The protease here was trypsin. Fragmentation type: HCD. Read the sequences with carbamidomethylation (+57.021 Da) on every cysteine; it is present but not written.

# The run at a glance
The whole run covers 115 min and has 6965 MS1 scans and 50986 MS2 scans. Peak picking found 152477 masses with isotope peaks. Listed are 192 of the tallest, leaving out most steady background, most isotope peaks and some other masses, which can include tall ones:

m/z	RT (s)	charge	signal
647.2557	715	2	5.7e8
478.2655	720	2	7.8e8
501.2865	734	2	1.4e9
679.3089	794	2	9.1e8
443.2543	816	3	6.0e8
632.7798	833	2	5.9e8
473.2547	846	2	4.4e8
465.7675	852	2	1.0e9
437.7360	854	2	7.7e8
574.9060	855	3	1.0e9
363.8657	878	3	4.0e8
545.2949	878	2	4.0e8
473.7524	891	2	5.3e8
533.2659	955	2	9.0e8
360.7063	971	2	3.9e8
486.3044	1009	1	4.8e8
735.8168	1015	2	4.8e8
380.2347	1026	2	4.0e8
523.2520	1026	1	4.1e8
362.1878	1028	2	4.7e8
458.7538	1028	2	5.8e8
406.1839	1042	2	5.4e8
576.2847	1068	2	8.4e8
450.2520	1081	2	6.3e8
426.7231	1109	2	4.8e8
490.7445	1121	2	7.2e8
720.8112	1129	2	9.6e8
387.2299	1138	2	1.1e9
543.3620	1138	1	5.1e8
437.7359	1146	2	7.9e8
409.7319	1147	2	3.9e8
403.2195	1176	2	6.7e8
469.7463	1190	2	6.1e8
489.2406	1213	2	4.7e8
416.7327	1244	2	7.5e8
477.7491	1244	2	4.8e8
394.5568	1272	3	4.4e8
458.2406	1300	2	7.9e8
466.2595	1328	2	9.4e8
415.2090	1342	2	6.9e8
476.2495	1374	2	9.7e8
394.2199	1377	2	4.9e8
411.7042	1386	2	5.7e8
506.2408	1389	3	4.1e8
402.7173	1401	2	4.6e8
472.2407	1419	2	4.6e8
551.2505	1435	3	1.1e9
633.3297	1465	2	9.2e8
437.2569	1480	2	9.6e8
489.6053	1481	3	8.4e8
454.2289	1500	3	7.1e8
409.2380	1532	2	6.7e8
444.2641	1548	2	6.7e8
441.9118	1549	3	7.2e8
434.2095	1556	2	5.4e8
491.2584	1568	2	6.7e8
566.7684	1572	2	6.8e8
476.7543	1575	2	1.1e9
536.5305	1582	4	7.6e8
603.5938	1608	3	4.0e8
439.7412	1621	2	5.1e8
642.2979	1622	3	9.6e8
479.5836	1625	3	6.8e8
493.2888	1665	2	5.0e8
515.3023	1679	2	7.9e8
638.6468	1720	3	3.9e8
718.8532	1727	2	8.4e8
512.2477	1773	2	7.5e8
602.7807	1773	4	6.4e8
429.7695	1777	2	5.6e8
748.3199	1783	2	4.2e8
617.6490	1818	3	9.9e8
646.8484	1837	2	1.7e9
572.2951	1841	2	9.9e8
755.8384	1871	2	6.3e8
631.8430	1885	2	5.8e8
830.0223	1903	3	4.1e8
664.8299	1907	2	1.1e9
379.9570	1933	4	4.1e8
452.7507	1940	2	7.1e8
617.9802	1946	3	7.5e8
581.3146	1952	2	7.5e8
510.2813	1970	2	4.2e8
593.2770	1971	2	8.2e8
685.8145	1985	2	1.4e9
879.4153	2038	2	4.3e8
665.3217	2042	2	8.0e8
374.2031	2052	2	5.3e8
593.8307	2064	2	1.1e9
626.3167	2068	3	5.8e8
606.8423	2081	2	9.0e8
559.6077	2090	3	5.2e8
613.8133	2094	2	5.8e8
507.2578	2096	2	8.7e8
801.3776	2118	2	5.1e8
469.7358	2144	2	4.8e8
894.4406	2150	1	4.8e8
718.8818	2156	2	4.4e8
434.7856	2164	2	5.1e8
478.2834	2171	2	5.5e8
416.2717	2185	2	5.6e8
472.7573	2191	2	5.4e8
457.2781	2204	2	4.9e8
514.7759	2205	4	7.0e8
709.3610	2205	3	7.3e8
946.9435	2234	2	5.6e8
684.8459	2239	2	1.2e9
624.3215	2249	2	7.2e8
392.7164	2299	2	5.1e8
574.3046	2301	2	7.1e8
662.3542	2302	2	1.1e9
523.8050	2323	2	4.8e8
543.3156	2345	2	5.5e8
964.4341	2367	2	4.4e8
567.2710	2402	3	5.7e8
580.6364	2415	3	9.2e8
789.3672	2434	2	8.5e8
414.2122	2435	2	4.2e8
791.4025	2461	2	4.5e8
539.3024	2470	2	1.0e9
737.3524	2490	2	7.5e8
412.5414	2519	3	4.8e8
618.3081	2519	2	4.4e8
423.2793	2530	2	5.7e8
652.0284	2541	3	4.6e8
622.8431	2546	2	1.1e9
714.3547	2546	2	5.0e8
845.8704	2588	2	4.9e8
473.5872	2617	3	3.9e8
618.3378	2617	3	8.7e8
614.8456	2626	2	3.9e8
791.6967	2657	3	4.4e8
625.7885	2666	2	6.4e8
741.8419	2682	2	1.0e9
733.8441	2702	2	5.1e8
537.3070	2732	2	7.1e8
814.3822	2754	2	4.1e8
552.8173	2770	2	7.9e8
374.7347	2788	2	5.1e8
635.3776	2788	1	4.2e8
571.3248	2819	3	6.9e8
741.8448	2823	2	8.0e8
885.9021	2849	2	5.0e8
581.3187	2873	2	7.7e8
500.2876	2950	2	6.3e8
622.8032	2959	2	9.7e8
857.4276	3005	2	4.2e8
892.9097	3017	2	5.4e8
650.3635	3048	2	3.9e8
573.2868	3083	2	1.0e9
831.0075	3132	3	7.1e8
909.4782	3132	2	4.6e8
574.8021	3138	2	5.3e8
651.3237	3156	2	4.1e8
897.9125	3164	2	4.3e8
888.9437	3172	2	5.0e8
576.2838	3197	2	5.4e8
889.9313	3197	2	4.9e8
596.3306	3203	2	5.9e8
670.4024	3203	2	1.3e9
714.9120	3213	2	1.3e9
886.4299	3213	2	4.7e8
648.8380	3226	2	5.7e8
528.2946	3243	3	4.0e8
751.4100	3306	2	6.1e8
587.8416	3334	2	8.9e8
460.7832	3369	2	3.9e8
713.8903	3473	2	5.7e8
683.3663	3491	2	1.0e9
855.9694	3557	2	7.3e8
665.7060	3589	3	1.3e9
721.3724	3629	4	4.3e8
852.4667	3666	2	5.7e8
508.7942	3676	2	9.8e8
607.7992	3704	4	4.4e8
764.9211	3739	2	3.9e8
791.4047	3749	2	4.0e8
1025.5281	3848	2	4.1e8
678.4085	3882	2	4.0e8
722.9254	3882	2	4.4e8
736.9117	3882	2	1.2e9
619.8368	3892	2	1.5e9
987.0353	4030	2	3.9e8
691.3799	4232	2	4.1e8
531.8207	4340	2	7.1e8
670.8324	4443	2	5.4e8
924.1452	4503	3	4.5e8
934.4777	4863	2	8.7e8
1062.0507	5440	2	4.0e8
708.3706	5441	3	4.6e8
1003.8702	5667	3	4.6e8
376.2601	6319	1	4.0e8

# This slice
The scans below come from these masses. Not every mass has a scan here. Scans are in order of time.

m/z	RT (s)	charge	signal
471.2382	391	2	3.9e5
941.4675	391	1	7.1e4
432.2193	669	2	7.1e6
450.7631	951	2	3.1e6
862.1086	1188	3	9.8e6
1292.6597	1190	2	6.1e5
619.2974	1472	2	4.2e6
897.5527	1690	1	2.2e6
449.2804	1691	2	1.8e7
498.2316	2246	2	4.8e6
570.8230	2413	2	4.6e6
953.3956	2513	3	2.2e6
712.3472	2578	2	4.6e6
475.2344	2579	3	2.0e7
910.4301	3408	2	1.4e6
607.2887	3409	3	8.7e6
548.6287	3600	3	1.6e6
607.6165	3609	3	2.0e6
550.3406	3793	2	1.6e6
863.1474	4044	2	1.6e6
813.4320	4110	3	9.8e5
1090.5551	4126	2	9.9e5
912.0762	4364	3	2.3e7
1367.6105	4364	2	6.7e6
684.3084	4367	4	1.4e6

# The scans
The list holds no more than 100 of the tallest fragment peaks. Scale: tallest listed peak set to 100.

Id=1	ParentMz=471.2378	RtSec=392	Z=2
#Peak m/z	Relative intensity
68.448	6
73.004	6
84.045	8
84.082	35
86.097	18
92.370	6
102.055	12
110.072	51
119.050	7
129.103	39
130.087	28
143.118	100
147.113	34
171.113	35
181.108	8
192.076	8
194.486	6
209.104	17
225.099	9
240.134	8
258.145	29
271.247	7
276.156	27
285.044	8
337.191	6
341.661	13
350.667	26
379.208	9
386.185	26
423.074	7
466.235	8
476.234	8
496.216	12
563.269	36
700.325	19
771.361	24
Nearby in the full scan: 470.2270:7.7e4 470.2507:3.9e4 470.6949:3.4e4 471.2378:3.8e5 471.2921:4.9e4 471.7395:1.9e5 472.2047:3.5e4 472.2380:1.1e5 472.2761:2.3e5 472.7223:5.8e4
Best hit: GIAHSAEEK - 0.99
What each peak is: 84.045 (E-H2O immonium); 84.082 (K-NH3 immonium); 86.097 (L/I immonium); 102.055 (E immonium); 110.072 (H immonium); 129.103 (y(1)-H2O); 130.087 (y(1)-NH3); 143.118 (a(2)); 147.113 (y(1)); 171.113 (b(2)); 181.108 (int(AH-CO)); 209.104 (int(AH)); 225.099 (int(HS)); 258.145 (y(2)-H2O); 276.156 (y(2)); 341.661 (y(6)-H2O(2+)); 350.667 (y(6)(2+)); 379.208 (b(4)); 386.185 (y(7)(2+)); 466.235 (b(5)); 476.234 (y(4)); 563.269 (y(5)); 700.325 (y(6)); 771.361 (y(7))

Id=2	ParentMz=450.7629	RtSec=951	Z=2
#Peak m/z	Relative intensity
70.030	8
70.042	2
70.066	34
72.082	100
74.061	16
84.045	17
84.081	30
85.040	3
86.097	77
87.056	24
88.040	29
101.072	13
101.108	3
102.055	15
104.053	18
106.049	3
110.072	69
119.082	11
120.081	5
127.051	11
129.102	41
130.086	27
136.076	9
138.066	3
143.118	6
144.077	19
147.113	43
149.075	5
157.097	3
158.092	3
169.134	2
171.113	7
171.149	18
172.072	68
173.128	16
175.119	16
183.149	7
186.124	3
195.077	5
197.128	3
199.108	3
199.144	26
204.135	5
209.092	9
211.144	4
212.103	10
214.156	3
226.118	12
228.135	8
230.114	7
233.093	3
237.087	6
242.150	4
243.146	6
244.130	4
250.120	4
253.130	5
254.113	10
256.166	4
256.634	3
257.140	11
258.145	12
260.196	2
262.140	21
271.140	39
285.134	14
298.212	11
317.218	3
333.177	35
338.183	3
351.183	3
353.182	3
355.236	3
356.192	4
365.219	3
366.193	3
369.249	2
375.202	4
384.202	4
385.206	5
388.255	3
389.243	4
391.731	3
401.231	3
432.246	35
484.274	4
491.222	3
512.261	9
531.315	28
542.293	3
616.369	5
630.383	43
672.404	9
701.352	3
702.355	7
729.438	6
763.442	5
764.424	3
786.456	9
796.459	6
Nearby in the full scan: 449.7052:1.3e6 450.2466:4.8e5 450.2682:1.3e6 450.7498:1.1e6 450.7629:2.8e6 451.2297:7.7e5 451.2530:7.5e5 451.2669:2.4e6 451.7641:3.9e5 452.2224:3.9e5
Best hit: NGVVVVADK - 0.99
What each peak is: 72.082 (V immonium); 84.081 (K-NH3 immonium); 87.056 (a(1)); 88.040 (D immonium); 101.108 (K immonium); 129.102 (y(1)-H2O); 130.086 (y(1)-NH3); 144.077 (a(2)); 147.113 (y(1)); 172.072 (b(2)); 243.146 (a(3)); 244.130 (y(2)-H2O); 253.130 (b(3)-H2O); 254.113 (b(3)-NH3); 256.166 (int(GVV)); 262.140 (y(2)); 271.140 (b(3)); 298.212 (int(VVV)); 333.177 (y(3)); 353.182 (b(4)-NH3); 355.236 (int(GVVV)); 369.249 (int(VVVA)); 385.206 (int(VVAD)); 432.246 (y(4)); 531.315 (y(5)); 630.383 (y(6))

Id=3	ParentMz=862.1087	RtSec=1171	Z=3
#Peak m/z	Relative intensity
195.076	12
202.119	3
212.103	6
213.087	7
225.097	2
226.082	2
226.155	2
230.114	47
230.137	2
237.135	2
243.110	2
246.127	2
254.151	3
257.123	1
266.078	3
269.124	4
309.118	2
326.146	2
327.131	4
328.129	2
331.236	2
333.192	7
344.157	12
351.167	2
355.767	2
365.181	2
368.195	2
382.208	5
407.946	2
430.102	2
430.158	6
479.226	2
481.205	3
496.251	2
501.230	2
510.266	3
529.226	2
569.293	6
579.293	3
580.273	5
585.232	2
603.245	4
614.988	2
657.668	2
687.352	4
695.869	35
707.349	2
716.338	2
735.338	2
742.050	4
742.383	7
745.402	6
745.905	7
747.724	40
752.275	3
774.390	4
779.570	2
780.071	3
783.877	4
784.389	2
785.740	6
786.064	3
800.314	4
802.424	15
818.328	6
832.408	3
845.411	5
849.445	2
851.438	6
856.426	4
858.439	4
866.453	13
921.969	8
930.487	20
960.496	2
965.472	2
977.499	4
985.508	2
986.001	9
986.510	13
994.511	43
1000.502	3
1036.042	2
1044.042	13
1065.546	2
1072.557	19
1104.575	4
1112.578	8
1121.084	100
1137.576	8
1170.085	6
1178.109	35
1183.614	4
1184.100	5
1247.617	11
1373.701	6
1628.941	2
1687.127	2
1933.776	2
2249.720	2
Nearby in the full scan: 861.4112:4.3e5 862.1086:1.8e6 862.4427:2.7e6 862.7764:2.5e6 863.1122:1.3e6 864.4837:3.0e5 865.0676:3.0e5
Best hit: TQNPGVQQQNVPRPPQQQQQQR - 0.99
What each peak is: 202.119 (a(2)); 212.103 (b(2)-H2O); 213.087 (b(2)-NH3); 230.114 (b(2)); 243.110 (int(QN)); 254.151 (int(PGV)); 257.123 (int(QQ)); 269.124 (int(NPG)); 326.146 (b(3)-H2O); 327.131 (b(3)-NH3); 344.157 (b(3)); 368.195 (int(NPGV)); 382.208 (int(PGVQ)); 481.205 (b(5)-NH3); 510.266 (int(PGVQQ)); 569.293 (y(9)(2+)); 579.293 (b(6)-H2O); 580.273 (b(6)-NH3); 687.352 (y(5)); 695.869 (y(11)(2+)); 707.349 (b(7)-H2O); 745.402 (y(12)(2+)); 745.905 (y(12)(2+)+i); 747.724 (y(19)(3+)); 785.740 (y(20)(3+)); 802.424 (y(13)(2+)); 856.426 (p-NH3(3+)); 866.453 (y(14)(2+)); 921.969 (y(15)-NH3(2+)); 930.487 (y(15)(2+)); 986.001 (y(16)-NH3(2+)); 986.510 (y(16)-NH3(2+)+i); 994.511 (y(16)(2+)); 1044.042 (y(17)(2+)); 1072.557 (y(18)(2+)); 1112.578 (y(19)-NH3(2+)); 1121.084 (y(19)(2+)); 1137.576 (y(9)); 1178.109 (y(20)(2+)); 1373.701 (y(11)-NH3)

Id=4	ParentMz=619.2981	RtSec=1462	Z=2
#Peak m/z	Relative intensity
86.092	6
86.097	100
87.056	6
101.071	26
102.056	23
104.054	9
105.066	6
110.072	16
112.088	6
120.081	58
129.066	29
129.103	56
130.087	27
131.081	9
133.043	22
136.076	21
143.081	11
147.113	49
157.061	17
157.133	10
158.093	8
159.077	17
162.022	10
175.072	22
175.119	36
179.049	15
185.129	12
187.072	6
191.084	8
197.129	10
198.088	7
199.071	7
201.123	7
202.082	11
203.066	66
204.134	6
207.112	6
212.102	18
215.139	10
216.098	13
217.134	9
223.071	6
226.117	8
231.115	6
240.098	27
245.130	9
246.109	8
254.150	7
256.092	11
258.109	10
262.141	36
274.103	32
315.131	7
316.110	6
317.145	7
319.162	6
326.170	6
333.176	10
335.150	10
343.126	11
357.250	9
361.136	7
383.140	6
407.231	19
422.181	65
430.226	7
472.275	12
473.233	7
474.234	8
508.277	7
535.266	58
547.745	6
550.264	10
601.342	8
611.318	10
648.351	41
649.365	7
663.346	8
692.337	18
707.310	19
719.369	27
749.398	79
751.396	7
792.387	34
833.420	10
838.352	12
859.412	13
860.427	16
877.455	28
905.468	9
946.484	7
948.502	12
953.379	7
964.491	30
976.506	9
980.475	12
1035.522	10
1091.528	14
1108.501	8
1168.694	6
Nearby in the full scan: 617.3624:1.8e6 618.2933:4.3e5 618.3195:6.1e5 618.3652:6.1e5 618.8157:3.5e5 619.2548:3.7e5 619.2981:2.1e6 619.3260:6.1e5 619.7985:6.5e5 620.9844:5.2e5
Best hit: SDASQTLISCR - 0.99
What each peak is: 86.097 (L/I immonium); 101.071 (Q immonium); 112.088 (R-NH3 immonium); 133.043 (C(cam) immonium); 158.093 (y(1)-NH3); 175.072 (a(2)); 175.119 (y(1)); 203.066 (b(2)); 246.109 (a(3)); 256.092 (b(3)-H2O); 274.103 (b(3)); 317.145 (int(SQT)); 335.150 (y(2)); 343.126 (b(4)-H2O); 361.136 (b(4)); 422.181 (y(3)); 430.226 (y(7)-H2O(2+)); 474.234 (y(8)-NH3(2+)); 535.266 (y(4)); 648.351 (y(5)); 749.398 (y(6)); 860.427 (y(7)-NH3); 877.455 (y(7)); 946.484 (y(8)-H2O); 964.491 (y(8)); 1035.522 (y(9))

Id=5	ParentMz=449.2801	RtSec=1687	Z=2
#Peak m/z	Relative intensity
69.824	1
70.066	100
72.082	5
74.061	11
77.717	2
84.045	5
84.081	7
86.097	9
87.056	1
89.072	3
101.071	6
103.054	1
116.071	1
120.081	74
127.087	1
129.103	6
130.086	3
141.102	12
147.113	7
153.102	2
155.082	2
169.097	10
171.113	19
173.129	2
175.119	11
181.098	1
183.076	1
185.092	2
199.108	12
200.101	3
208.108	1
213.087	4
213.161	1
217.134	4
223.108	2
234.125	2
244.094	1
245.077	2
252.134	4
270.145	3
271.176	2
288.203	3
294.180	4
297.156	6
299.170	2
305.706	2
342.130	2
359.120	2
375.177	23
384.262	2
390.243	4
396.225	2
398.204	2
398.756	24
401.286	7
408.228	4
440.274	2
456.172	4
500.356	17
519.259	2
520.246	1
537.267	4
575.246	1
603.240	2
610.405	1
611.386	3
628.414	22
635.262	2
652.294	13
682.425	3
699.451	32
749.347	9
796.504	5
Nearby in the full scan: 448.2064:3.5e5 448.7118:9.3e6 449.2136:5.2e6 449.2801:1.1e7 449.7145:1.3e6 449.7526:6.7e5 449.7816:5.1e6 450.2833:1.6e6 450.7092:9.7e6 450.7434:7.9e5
Best hit: TPAQVLLR - 0.99
What each peak is: 70.066 (P immonium); 72.082 (V immonium); 74.061 (a(1)); 84.045 (Q-NH3 immonium); 86.097 (L/I immonium); 101.071 (Q immonium); 141.102 (int(PA-CO)); 169.097 (int(PA)); 171.113 (a(2)); 175.119 (y(1)); 181.098 (b(2)-H2O); 199.108 (b(2)); 200.101 (int(AQ)); 213.161 (int(VL)); 252.134 (b(3)-H2O); 270.145 (b(3)); 271.176 (y(2)-NH3); 288.203 (y(2)); 297.156 (int(PAQ)); 299.170 (int(AQV)); 384.262 (y(3)-NH3); 390.243 (y(7)-NH3(2+)); 396.225 (int(PAQV)); 398.204 (b(4)); 398.756 (y(7)(2+)); 401.286 (y(3)); 440.274 (p-H2O(2+)); 500.356 (y(4)); 611.386 (y(5)-NH3); 628.414 (y(5)); 682.425 (y(6)-NH3); 699.451 (y(6)); 796.504 (y(7))

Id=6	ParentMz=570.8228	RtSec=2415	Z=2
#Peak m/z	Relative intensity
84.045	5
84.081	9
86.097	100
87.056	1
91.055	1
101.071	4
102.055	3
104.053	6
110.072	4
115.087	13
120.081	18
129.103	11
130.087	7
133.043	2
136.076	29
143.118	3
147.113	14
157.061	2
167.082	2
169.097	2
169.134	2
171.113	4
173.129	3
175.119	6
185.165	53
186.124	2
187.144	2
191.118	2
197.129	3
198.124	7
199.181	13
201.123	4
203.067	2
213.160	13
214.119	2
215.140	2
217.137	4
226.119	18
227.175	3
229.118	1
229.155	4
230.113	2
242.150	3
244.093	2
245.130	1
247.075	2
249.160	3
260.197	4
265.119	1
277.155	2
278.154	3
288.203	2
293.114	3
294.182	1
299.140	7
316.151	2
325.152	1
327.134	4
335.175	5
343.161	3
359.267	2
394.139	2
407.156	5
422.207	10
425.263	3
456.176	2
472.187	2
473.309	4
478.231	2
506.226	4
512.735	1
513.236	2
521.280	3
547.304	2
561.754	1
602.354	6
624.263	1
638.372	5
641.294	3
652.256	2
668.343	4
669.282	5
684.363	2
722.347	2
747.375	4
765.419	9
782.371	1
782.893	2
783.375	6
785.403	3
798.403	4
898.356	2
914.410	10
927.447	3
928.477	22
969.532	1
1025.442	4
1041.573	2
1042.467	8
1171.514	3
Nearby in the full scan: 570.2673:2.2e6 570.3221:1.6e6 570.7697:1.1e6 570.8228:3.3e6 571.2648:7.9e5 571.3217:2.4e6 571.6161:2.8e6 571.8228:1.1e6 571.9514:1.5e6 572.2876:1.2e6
Best hit: VIYYENVIK - 0.99
What each peak is: 84.045 (E-H2O immonium); 84.081 (K-NH3 immonium); 86.097 (L/I immonium); 87.056 (N immonium); 102.055 (E immonium); 129.103 (y(1)-H2O); 130.087 (y(1)-NH3); 136.076 (Y immonium); 147.113 (y(1)); 185.165 (a(2)); 186.124 (int(NV-CO)); 213.160 (b(2)); 214.119 (int(NV)); 244.093 (int(EN)); 249.160 (int(IY-CO)); 260.197 (y(2)); 265.119 (int(YE-CO)); 277.155 (int(IY)); 293.114 (int(YE)); 299.140 (int(YY-CO)); 325.152 (int(ENV-H2O)); 327.134 (int(YY)); 343.161 (int(ENV)); 359.267 (y(3)); 407.156 (int(YEN)); 456.176 (int(YYE)); 473.309 (y(4)); 506.226 (int(YENV)); 521.280 (y(8)(2+)); 602.354 (y(5)); 765.419 (y(6)); 782.371 (b(6)); 928.477 (y(7)); 1041.573 (y(8))
Likely co-fragmented peptide: LISDIEDECGGVHIR (3+), giving 175.119 (y(1)); 227.175 (b(2)); 288.203 (y(2)); 425.263 (y(3)); 638.372 (y(6)); 798.403 (y(7)); 927.447 (y(8)); 1042.467 (y(9)); 1171.514 (y(10))

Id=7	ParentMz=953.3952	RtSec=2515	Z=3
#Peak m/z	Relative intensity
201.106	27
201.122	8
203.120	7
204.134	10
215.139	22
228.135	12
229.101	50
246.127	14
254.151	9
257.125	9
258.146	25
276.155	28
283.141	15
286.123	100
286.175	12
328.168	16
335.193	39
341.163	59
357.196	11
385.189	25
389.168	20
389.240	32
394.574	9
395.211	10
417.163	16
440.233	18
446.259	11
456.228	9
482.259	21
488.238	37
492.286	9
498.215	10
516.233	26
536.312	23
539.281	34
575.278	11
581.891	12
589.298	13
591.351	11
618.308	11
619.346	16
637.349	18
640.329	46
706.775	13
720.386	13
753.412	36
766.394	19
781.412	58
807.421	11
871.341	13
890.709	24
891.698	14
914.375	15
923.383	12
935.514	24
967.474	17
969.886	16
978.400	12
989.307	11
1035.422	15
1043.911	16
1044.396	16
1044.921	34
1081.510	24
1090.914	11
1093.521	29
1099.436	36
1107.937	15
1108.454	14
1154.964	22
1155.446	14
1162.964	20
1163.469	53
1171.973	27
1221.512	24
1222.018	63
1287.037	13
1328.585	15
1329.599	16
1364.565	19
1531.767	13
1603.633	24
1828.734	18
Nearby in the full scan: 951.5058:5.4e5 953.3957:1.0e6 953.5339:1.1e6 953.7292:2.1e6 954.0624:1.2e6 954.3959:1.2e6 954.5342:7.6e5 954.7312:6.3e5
Best hit: MGPMVQQMQSHCDSCNGEGSTFLEK - 0.98
What each peak is: 258.146 (y(2)-H2O); 276.155 (y(2)); 286.123 (b(3)); 328.168 (int(PMV)); 385.189 (int(GPMV)); 389.168 (a(4)); 389.240 (y(3)); 417.163 (b(4)); 456.228 (int(PMVQ)); 488.238 (a(5)); 498.215 (b(5)-H2O); 516.233 (b(5)); 536.312 (y(4)); 619.346 (y(5)-H2O); 637.349 (y(5)); 781.412 (y(7)); 890.709 (y(23)(3+)); 914.375 (y(16)(2+)); 967.474 (y(9)); 969.886 (y(17)-NH3(2+)); 978.400 (y(17)(2+)); 1035.422 (y(18)-NH3(2+)); 1043.911 (y(18)(2+)); 1081.510 (y(10)); 1099.436 (y(19)-NH3(2+)); 1107.937 (y(19)(2+)); 1162.964 (y(20)-H2O(2+)); 1163.469 (y(20)-NH3(2+)); 1171.973 (y(20)(2+)); 1221.512 (y(21)(2+)); 1222.018 (y(21)(2+)+i); 1287.037 (y(22)(2+)); 1328.585 (y(12)); 1329.599 (y(12)+i); 1603.633 (y(14))

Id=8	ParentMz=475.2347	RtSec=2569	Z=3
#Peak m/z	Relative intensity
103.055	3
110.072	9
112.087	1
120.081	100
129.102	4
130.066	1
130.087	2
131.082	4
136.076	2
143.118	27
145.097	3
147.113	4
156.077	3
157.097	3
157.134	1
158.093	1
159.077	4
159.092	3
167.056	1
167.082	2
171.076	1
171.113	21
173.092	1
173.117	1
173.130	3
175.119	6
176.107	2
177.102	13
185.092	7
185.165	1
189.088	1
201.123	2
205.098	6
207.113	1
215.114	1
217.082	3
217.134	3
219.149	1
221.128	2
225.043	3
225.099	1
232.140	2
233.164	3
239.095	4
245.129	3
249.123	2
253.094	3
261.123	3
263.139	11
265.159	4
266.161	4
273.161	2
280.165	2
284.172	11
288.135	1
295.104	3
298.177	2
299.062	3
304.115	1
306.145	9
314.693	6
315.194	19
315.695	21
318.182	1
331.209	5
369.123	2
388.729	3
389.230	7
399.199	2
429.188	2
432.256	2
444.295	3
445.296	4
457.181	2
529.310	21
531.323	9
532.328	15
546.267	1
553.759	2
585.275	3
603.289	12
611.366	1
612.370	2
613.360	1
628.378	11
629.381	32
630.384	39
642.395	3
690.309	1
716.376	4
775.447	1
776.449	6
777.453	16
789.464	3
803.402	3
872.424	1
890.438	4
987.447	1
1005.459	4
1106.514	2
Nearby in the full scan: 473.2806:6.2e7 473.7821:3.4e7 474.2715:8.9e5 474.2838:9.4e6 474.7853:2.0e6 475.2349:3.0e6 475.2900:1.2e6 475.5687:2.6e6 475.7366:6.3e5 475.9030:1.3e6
Best hit: IGFTDSSIGFDHK - 0.99
What each peak is: 110.072 (H immonium); 120.081 (F immonium); 129.102 (y(1)-H2O); 130.087 (y(1)-NH3); 143.118 (a(2)); 147.113 (y(1)); 171.113 (b(2)); 266.161 (y(2)-H2O); 284.172 (y(2)); 288.135 (int(GFT-H2O)); 304.115 (int(TDS)); 306.145 (int(GFT)); 318.182 (b(3)); 399.199 (y(3)); 457.181 (int(GFDH)); 546.267 (y(4)); 553.759 (y(10)(2+)); 585.275 (y(5)-H2O); 603.289 (y(5)); 690.309 (b(7)-H2O); 716.376 (y(6)); 803.402 (y(7)); 872.424 (y(8)-H2O); 890.438 (y(8)); 987.447 (y(9)-H2O); 1005.459 (y(9)); 1106.514 (y(10))

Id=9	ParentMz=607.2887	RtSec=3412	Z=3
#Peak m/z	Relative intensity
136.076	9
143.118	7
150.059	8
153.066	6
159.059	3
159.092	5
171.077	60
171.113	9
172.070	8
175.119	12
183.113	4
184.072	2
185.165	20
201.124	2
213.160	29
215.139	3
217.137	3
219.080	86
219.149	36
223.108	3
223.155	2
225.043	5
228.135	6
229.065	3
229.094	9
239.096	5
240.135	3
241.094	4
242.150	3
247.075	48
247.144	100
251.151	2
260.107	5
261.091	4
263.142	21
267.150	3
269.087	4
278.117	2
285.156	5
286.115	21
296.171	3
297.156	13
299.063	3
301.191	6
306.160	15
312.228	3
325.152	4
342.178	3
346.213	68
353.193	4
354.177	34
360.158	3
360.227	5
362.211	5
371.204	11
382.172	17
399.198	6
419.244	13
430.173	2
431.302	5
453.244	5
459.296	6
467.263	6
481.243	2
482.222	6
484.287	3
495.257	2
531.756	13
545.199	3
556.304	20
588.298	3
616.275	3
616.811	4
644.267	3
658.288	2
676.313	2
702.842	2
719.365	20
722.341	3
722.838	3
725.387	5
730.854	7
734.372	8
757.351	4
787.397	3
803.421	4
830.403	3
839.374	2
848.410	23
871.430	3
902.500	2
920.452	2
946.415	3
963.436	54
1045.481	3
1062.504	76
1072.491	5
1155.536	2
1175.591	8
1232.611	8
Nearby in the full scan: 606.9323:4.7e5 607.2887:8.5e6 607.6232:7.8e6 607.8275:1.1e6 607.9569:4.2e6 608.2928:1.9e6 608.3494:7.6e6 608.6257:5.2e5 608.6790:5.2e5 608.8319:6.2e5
Best hit: DMLGGNGIVDEYHIMR - 0.99
What each peak is: 136.076 (Y immonium); 175.119 (y(1)); 219.080 (a(2)); 228.135 (int(LGG)); 229.065 (b(2)-H2O); 229.094 (int(GGN)); 247.075 (b(2)); 285.156 (int(NGI)); 286.115 (int(GGNG)); 306.160 (y(2)); 342.178 (int(LGGN)); 360.158 (b(3)); 419.244 (y(3)); 430.173 (int(EYH)); 482.222 (y(7)(2+)); 531.756 (y(8)(2+)); 545.199 (int(DEYH)); 556.304 (y(4)); 588.298 (y(9)(2+)); 616.811 (y(10)(2+)); 719.365 (y(5)); 722.341 (y(13)-NH3(2+)); 722.838 (y(13)-NH3(2+)+i); 730.854 (y(13)(2+)); 787.397 (y(14)(2+)); 830.403 (y(6)-H2O); 848.410 (y(6)); 946.415 (y(7)-NH3); 963.436 (y(7)); 1045.481 (y(8)-NH3); 1062.504 (y(8)); 1175.591 (y(9)); 1232.611 (y(10))

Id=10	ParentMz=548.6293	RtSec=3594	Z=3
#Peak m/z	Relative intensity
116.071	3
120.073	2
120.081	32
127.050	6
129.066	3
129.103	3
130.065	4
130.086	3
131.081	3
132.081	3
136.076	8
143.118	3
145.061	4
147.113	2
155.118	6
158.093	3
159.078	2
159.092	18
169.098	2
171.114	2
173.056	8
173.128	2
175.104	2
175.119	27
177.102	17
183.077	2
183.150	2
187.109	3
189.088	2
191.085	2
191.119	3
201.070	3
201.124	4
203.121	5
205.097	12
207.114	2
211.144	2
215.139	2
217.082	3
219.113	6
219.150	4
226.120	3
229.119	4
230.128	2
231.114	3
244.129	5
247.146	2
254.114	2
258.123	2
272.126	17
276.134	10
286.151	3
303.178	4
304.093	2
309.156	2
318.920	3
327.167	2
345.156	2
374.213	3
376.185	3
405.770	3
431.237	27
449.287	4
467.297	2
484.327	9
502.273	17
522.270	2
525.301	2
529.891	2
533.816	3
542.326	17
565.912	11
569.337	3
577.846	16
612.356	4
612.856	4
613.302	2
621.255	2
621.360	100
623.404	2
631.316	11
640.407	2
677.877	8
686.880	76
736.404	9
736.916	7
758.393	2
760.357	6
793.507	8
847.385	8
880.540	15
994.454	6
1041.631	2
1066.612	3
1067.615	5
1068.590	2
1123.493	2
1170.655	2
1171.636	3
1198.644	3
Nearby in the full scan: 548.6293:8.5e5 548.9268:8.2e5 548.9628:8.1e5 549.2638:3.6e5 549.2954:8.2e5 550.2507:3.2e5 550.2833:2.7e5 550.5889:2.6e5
Best hit: GDVMSAWSGLRPLVR - 0.99
What each peak is: 131.081 (int(SA-CO)); 143.118 (int(GL-CO)); 145.061 (a(2)); 158.093 (y(1)-NH3); 159.078 (int(SA)); 159.092 (W immonium); 171.114 (int(GL)); 173.056 (b(2)); 175.119 (y(1)); 183.150 (int(PL-CO)); 211.144 (int(PL)); 230.128 (int(AW-CO)); 244.129 (a(3)); 254.114 (b(3)-H2O); 258.123 (int(AW)); 272.126 (b(3)); 345.156 (int(SAW)); 405.770 (y(7)(2+)); 449.287 (y(8)(2+)); 467.297 (y(4)-NH3); 484.327 (y(4)); 533.816 (y(9)-NH3(2+)); 542.326 (y(9)(2+)); 577.846 (y(10)(2+)); 612.356 (y(11)-H2O(2+)); 612.856 (y(11)-H2O(2+)+i); 621.360 (y(11)(2+)); 623.404 (y(5)-NH3); 677.877 (y(12)-H2O(2+)); 686.880 (y(12)(2+)); 793.507 (y(7)-NH3); 880.540 (y(8)-NH3); 1066.612 (y(9)-NH3)
Likely co-fragmented peptide: GFAFVEFSEEAGAQR (3+), giving 205.097 (b(2)); 276.134 (b(3)); 303.178 (y(2)); 374.213 (y(3)); 431.237 (y(4)); 502.273 (y(5)); 522.270 (b(5)); 631.316 (y(6)); 760.357 (y(7)); 994.454 (y(9))

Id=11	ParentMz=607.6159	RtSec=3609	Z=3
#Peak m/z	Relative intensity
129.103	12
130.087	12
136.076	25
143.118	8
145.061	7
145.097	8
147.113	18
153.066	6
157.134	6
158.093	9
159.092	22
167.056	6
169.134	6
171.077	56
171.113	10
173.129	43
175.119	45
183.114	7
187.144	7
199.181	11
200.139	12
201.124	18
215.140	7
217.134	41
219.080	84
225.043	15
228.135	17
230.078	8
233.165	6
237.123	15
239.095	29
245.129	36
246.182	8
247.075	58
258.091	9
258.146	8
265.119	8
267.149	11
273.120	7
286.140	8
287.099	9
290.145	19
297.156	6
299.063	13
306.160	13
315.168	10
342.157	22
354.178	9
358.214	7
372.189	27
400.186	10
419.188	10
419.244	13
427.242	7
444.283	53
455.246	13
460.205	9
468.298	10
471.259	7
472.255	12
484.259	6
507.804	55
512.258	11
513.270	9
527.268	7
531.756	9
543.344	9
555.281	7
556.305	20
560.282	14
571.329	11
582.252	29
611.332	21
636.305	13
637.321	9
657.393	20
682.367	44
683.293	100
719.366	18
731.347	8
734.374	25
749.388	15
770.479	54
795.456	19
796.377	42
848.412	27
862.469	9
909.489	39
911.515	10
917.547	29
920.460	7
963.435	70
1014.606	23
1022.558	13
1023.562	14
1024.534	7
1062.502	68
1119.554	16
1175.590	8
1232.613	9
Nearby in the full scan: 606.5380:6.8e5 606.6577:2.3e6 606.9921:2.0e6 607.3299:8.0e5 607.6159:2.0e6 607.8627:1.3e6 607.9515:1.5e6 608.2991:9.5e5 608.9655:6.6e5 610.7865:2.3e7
Compared with scan 9, this peptide measures about 0.98 Da heavier. The peaks in common include that scan's y(4), y(5), y(6), y(7), y(8), y(8)(2+), y(9) and y(10). Shifted by that mass, divided by the ion's charge: scan 9's y(13)(2+) to 731.347.
Best hit: DMLGGN(deam)GIVDEYHIMR - 0.90
What each peak is: 136.076 (Y immonium); 158.093 (y(1)-NH3); 175.119 (y(1)); 219.080 (a(2)); 228.135 (int(LGG)); 230.078 (int(GGN(deam))); 247.075 (b(2)); 286.140 (int(N(deam)GI)); 287.099 (int(GGN(deam)G)); 306.160 (y(2)); 419.244 (y(3)); 531.756 (y(8)(2+)); 556.305 (y(4)); 719.366 (y(5)); 731.347 (y(13)(2+)); 848.412 (y(6)); 963.435 (y(7)); 1062.502 (y(8)); 1175.590 (y(9)); 1232.613 (y(10))

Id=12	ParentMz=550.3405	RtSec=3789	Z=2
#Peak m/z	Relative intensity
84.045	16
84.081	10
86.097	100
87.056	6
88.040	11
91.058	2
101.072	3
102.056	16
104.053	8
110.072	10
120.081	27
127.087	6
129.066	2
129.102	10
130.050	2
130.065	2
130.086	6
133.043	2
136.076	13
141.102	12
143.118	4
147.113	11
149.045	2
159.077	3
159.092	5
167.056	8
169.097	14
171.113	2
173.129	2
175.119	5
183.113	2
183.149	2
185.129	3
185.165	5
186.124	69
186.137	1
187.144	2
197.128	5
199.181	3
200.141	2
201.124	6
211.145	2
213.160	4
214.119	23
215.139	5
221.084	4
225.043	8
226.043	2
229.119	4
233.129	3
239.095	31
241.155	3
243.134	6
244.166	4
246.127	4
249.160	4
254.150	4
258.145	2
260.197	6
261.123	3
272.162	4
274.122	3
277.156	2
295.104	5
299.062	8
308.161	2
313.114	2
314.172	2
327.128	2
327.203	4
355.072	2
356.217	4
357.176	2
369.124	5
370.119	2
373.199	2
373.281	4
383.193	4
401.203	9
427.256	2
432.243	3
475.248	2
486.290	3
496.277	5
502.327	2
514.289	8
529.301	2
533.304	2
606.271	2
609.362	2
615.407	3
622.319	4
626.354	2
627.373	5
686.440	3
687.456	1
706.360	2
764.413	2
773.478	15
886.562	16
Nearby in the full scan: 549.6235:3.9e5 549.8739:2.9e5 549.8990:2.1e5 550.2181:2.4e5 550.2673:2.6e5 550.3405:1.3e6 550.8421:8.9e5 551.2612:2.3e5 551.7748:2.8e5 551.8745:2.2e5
Best hit: NVLSALEIIK - 0.99
What each peak is: 84.045 (E-H2O immonium); 84.081 (K-NH3 immonium); 86.097 (L/I immonium); 87.056 (a(1)); 102.056 (E immonium); 129.102 (y(1)-H2O); 130.086 (y(1)-NH3); 147.113 (y(1)); 186.124 (a(2)); 214.119 (b(2)); 254.150 (int(LSA-H2O)); 260.197 (y(2)); 272.162 (int(LSA)); 314.172 (int(ALE)); 327.203 (b(3)); 356.217 (int(LEI)); 373.281 (y(3)); 401.203 (int(SALE)); 427.256 (int(ALEI)); 502.327 (y(4)); 615.407 (y(5)); 686.440 (y(6)); 773.478 (y(7)); 886.562 (y(8))

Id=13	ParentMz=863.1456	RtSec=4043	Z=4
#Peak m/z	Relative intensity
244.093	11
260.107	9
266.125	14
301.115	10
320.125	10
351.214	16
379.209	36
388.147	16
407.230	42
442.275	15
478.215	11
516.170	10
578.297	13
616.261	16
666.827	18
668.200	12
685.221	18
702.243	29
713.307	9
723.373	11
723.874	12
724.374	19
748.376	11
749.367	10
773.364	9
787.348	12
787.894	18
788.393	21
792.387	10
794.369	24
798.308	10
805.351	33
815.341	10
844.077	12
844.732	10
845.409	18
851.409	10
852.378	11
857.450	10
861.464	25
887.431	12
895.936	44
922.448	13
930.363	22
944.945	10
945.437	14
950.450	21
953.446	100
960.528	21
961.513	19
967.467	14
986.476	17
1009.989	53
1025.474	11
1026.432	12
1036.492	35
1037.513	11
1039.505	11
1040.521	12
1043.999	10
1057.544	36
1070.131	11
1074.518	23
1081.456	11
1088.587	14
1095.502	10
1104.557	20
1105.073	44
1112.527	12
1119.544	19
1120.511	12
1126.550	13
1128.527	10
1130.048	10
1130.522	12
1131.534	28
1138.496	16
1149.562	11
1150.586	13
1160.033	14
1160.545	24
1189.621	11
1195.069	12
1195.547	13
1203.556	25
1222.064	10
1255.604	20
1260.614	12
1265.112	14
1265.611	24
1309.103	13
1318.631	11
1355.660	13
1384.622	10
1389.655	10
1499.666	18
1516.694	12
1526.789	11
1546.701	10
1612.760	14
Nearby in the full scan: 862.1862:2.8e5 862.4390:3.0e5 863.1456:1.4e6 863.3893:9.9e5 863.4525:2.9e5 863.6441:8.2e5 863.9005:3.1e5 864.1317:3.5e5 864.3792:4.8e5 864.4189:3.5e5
Best hit: NDDGNWIDLSGNEIDTDELGRPLDSEGNPYK picked at isotope +1 - 0.99
What each peak is: 301.115 (int(GNE)); 388.147 (int(SGNE)); 407.230 (y(3)); 516.170 (b(5)); 578.297 (y(5)); 666.827 (y(12)(2+)); 685.221 (b(6)-NH3); 702.243 (b(6)); 723.373 (y(13)(2+)); 723.874 (y(13)(2+)+i); 724.374 (y(13)(2+)+2i); 787.894 (y(14)(2+)); 788.393 (y(14)(2+)+i); 794.369 (y(7)); 798.308 (b(7)-NH3); 815.341 (b(7)); 845.409 (y(15)(2+)); 887.431 (y(16)-NH3(2+)); 895.936 (y(16)(2+)); 930.363 (b(8)); 944.945 (y(17)-NH3(2+)); 953.446 (y(17)(2+)); 1009.989 (y(18)(2+)); 1026.432 (b(9)-NH3); 1074.518 (y(19)(2+)); 1119.544 (y(10)); 1131.534 (y(20)(2+)); 1160.033 (y(21)(2+)); 1160.545 (y(21)(2+)+i); 1203.556 (y(22)(2+)); 1309.103 (y(24)-NH3(2+))

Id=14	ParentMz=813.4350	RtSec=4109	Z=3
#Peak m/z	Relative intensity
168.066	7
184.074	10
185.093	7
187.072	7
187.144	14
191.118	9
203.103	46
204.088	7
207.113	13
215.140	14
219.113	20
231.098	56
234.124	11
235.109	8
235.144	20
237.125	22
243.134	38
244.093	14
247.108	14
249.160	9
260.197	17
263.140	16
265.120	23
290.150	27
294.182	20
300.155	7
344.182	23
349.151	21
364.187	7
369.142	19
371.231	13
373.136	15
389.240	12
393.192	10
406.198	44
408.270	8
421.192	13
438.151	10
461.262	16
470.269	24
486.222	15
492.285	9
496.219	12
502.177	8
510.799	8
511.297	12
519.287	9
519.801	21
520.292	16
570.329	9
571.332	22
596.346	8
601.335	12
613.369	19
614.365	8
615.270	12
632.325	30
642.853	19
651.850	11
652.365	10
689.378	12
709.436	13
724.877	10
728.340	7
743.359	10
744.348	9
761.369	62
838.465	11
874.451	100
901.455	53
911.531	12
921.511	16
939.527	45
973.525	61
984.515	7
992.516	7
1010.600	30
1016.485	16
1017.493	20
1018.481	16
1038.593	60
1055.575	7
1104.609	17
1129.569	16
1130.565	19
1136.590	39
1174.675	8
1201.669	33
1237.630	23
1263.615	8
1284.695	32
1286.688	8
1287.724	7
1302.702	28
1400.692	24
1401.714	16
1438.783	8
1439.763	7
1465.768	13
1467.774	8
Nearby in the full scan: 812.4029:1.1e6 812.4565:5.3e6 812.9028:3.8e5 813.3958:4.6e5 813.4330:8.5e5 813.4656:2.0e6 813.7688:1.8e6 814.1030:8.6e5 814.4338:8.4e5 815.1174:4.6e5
Best hit: TELIRPQTVYTYVLENEELK - 0.99
What each peak is: 203.103 (a(2)); 215.140 (int(EL-CO)); 231.098 (b(2)); 235.144 (int(VY-CO)); 237.125 (int(YT-CO)); 243.134 (int(EL)); 244.093 (int(EN)); 247.108 (int(YT-H2O)); 260.197 (y(2)); 263.140 (int(VY)); 265.120 (int(YT)); 344.182 (b(3)); 364.187 (int(TVY)); 371.231 (y(3)-H2O); 373.136 (int(ENE)); 389.240 (y(3)); 461.262 (b(8)-H2O(2+)); 470.269 (b(8)(2+)); 486.222 (int(LENE)); 502.177 (int(ENEE)); 510.799 (b(9)-H2O(2+)); 511.297 (b(9)-NH3(2+)); 519.801 (b(9)(2+)); 596.346 (b(5)-NH3); 601.335 (b(10)(2+)); 613.369 (b(5)); 632.325 (y(5)); 642.853 (b(11)-H2O(2+)); 651.850 (b(11)(2+)); 724.877 (b(12)-NH3(2+)); 743.359 (y(6)-H2O); 744.348 (y(6)-NH3); 761.369 (y(6)); 874.451 (y(7)); 911.531 (a(8)); 921.511 (b(8)-H2O); 939.527 (b(8)); 973.525 (y(8)); 1010.600 (a(9)); 1038.593 (b(9)); 1104.609 (y(18)(2+)); 1136.590 (y(9)); 1201.669 (b(10)); 1237.630 (y(10)); 1284.695 (b(11)-H2O); 1302.702 (b(11)); 1400.692 (y(11)); 1465.768 (b(12))

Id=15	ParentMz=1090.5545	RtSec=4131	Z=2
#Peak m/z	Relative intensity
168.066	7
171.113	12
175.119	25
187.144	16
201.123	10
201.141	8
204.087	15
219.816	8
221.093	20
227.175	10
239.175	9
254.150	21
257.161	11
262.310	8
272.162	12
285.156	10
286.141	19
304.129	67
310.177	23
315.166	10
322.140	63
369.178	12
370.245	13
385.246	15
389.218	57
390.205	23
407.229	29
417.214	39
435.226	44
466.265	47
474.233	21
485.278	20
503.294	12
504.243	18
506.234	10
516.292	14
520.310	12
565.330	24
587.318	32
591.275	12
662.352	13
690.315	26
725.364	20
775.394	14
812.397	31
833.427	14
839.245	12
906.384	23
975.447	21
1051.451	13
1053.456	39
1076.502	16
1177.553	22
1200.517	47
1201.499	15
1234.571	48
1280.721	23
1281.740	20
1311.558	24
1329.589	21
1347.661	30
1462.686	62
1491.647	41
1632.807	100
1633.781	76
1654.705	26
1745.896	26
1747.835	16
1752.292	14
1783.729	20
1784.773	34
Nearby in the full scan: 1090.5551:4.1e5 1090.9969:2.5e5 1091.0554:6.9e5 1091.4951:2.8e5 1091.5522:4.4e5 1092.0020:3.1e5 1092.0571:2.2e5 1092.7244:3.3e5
Best hit: YGTIIGIDLGTTYSCVGVYK - 0.99
What each peak is: 171.113 (int(IG)); 221.093 (b(2)); 227.175 (int(II)); 254.150 (int(GTI-H2O)); 272.162 (int(GTI)); 286.141 (int(GID)); 304.129 (b(3)-H2O); 310.177 (y(2)); 322.140 (b(3)); 385.246 (int(GTII)); 407.229 (a(4)); 417.214 (b(4)-H2O); 435.226 (b(4)); 466.265 (y(4)); 565.330 (y(5)); 587.318 (b(6)-H2O); 725.364 (y(6)); 812.397 (y(7)); 833.427 (b(8)); 975.447 (y(8)); 1076.502 (y(9)); 1177.553 (y(10)); 1234.571 (y(11)); 1347.661 (y(12)); 1462.686 (y(13)); 1632.807 (y(15)); 1745.896 (y(16))

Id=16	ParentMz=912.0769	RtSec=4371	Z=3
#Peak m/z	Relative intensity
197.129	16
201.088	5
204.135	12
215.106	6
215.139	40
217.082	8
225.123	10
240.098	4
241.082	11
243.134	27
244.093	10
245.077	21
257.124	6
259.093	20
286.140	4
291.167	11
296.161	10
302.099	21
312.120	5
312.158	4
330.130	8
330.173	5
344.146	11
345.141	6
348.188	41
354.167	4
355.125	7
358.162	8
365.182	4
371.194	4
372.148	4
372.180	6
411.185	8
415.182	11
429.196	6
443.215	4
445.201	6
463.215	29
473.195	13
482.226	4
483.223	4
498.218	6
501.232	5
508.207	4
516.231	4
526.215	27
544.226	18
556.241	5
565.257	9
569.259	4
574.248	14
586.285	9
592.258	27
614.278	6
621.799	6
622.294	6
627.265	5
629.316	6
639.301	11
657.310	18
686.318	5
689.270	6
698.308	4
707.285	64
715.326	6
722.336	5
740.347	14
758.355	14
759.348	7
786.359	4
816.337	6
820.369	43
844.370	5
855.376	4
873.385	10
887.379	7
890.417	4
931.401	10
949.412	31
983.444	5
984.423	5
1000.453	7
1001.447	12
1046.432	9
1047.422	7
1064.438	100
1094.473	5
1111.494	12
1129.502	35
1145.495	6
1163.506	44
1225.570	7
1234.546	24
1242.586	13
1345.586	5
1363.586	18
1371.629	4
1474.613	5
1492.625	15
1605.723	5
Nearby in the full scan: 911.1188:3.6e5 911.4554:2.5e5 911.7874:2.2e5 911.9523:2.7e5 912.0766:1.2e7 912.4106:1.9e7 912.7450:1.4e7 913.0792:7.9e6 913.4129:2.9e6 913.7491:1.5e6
Best hit: EIADDLTDQQLEEAVDEIDEDGSGK - 0.99
What each peak is: 201.088 (int(EA)); 204.135 (y(2)); 215.139 (a(2)); 217.082 (int(TD)); 225.123 (b(2)-H2O); 241.082 (int(EE-H2O)); 243.134 (b(2)); 244.093 (int(DQ)); 245.077 (int(DE)); 257.124 (int(QQ)); 259.093 (int(EE)); 286.140 (int(AVD)); 291.167 (y(3)); 296.161 (b(3)-H2O); 302.099 (int(ADD)); 312.120 (int(EEA-H2O)); 330.130 (int(EEA)); 344.146 (int(DDL)); 345.141 (y(7)-H2O(2+)); 348.188 (y(4)); 358.162 (int(DEI)); 371.194 (int(QLE)); 372.148 (int(DQQ)); 411.185 (b(4)-H2O); 415.182 (int(IADD)); 429.196 (b(4)); 443.215 (int(LEEA)); 445.201 (y(5)-H2O); 463.215 (y(5)); 516.231 (a(5)); 526.215 (b(5)-H2O); 544.226 (b(5)); 574.248 (y(6)-H2O); 592.258 (y(6)); 629.316 (a(6)); 639.301 (b(6)-H2O); 657.310 (b(6)); 689.270 (y(7)-H2O); 707.285 (y(7)); 740.347 (b(7)-H2O); 758.355 (b(7)); 820.369 (y(8)); 855.376 (b(8)-H2O); 873.385 (b(8)); 949.412 (y(9)); 984.423 (b(9)-NH3); 1001.447 (b(9)); 1046.432 (y(10)-H2O); 1047.422 (y(10)-NH3); 1064.438 (y(10)); 1111.494 (b(10)-H2O); 1129.502 (b(10)); 1145.495 (y(11)-H2O); 1163.506 (y(11)); 1225.570 (b(11)-NH3); 1234.546 (y(12)); 1242.586 (b(11)); 1345.586 (y(13)-H2O); 1363.586 (y(13)); 1371.629 (b(12)); 1474.613 (y(14)-H2O); 1492.625 (y(14)); 1605.723 (y(15))

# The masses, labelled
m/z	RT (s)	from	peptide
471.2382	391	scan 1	GIAHSAEEK
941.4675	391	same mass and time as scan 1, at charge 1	GIAHSAEEK
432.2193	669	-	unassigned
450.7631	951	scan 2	NGVVVVADK
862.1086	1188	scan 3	TQNPGVQQQNVPRPPQQQQQQR
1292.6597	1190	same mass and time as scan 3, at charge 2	TQNPGVQQQNVPRPPQQQQQQR
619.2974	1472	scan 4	SDASQTLISCR
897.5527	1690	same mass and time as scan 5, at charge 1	TPAQVLLR
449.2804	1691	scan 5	TPAQVLLR
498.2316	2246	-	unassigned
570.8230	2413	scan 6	VIYYENVIK
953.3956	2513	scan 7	MGPMVQQMQSHCDSCNGEGSTFLEK
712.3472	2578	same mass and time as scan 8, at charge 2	IGFTDSSIGFDHK
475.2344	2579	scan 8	IGFTDSSIGFDHK
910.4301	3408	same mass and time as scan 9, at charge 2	DMLGGNGIVDEYHIMR
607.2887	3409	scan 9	DMLGGNGIVDEYHIMR
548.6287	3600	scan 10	GDVMSAWSGLRPLVR
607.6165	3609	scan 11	DMLGGN(deam)GIVDEYHIMR
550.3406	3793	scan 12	NVLSALEIIK
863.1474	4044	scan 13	NDDGNWIDLSGNEIDTDELGRPLDSEGNPYK picked at isotope +1
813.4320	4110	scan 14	TELIRPQTVYTYVLENEELK
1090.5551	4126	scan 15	YGTIIGIDLGTTYSCVGVYK
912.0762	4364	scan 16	EIADDLTDQQLEEAVDEIDEDGSGK
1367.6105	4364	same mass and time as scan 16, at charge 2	EIADDLTDQQLEEAVDEIDEDGSGK
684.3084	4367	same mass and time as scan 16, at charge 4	EIADDLTDQQLEEAVDEIDEDGSGK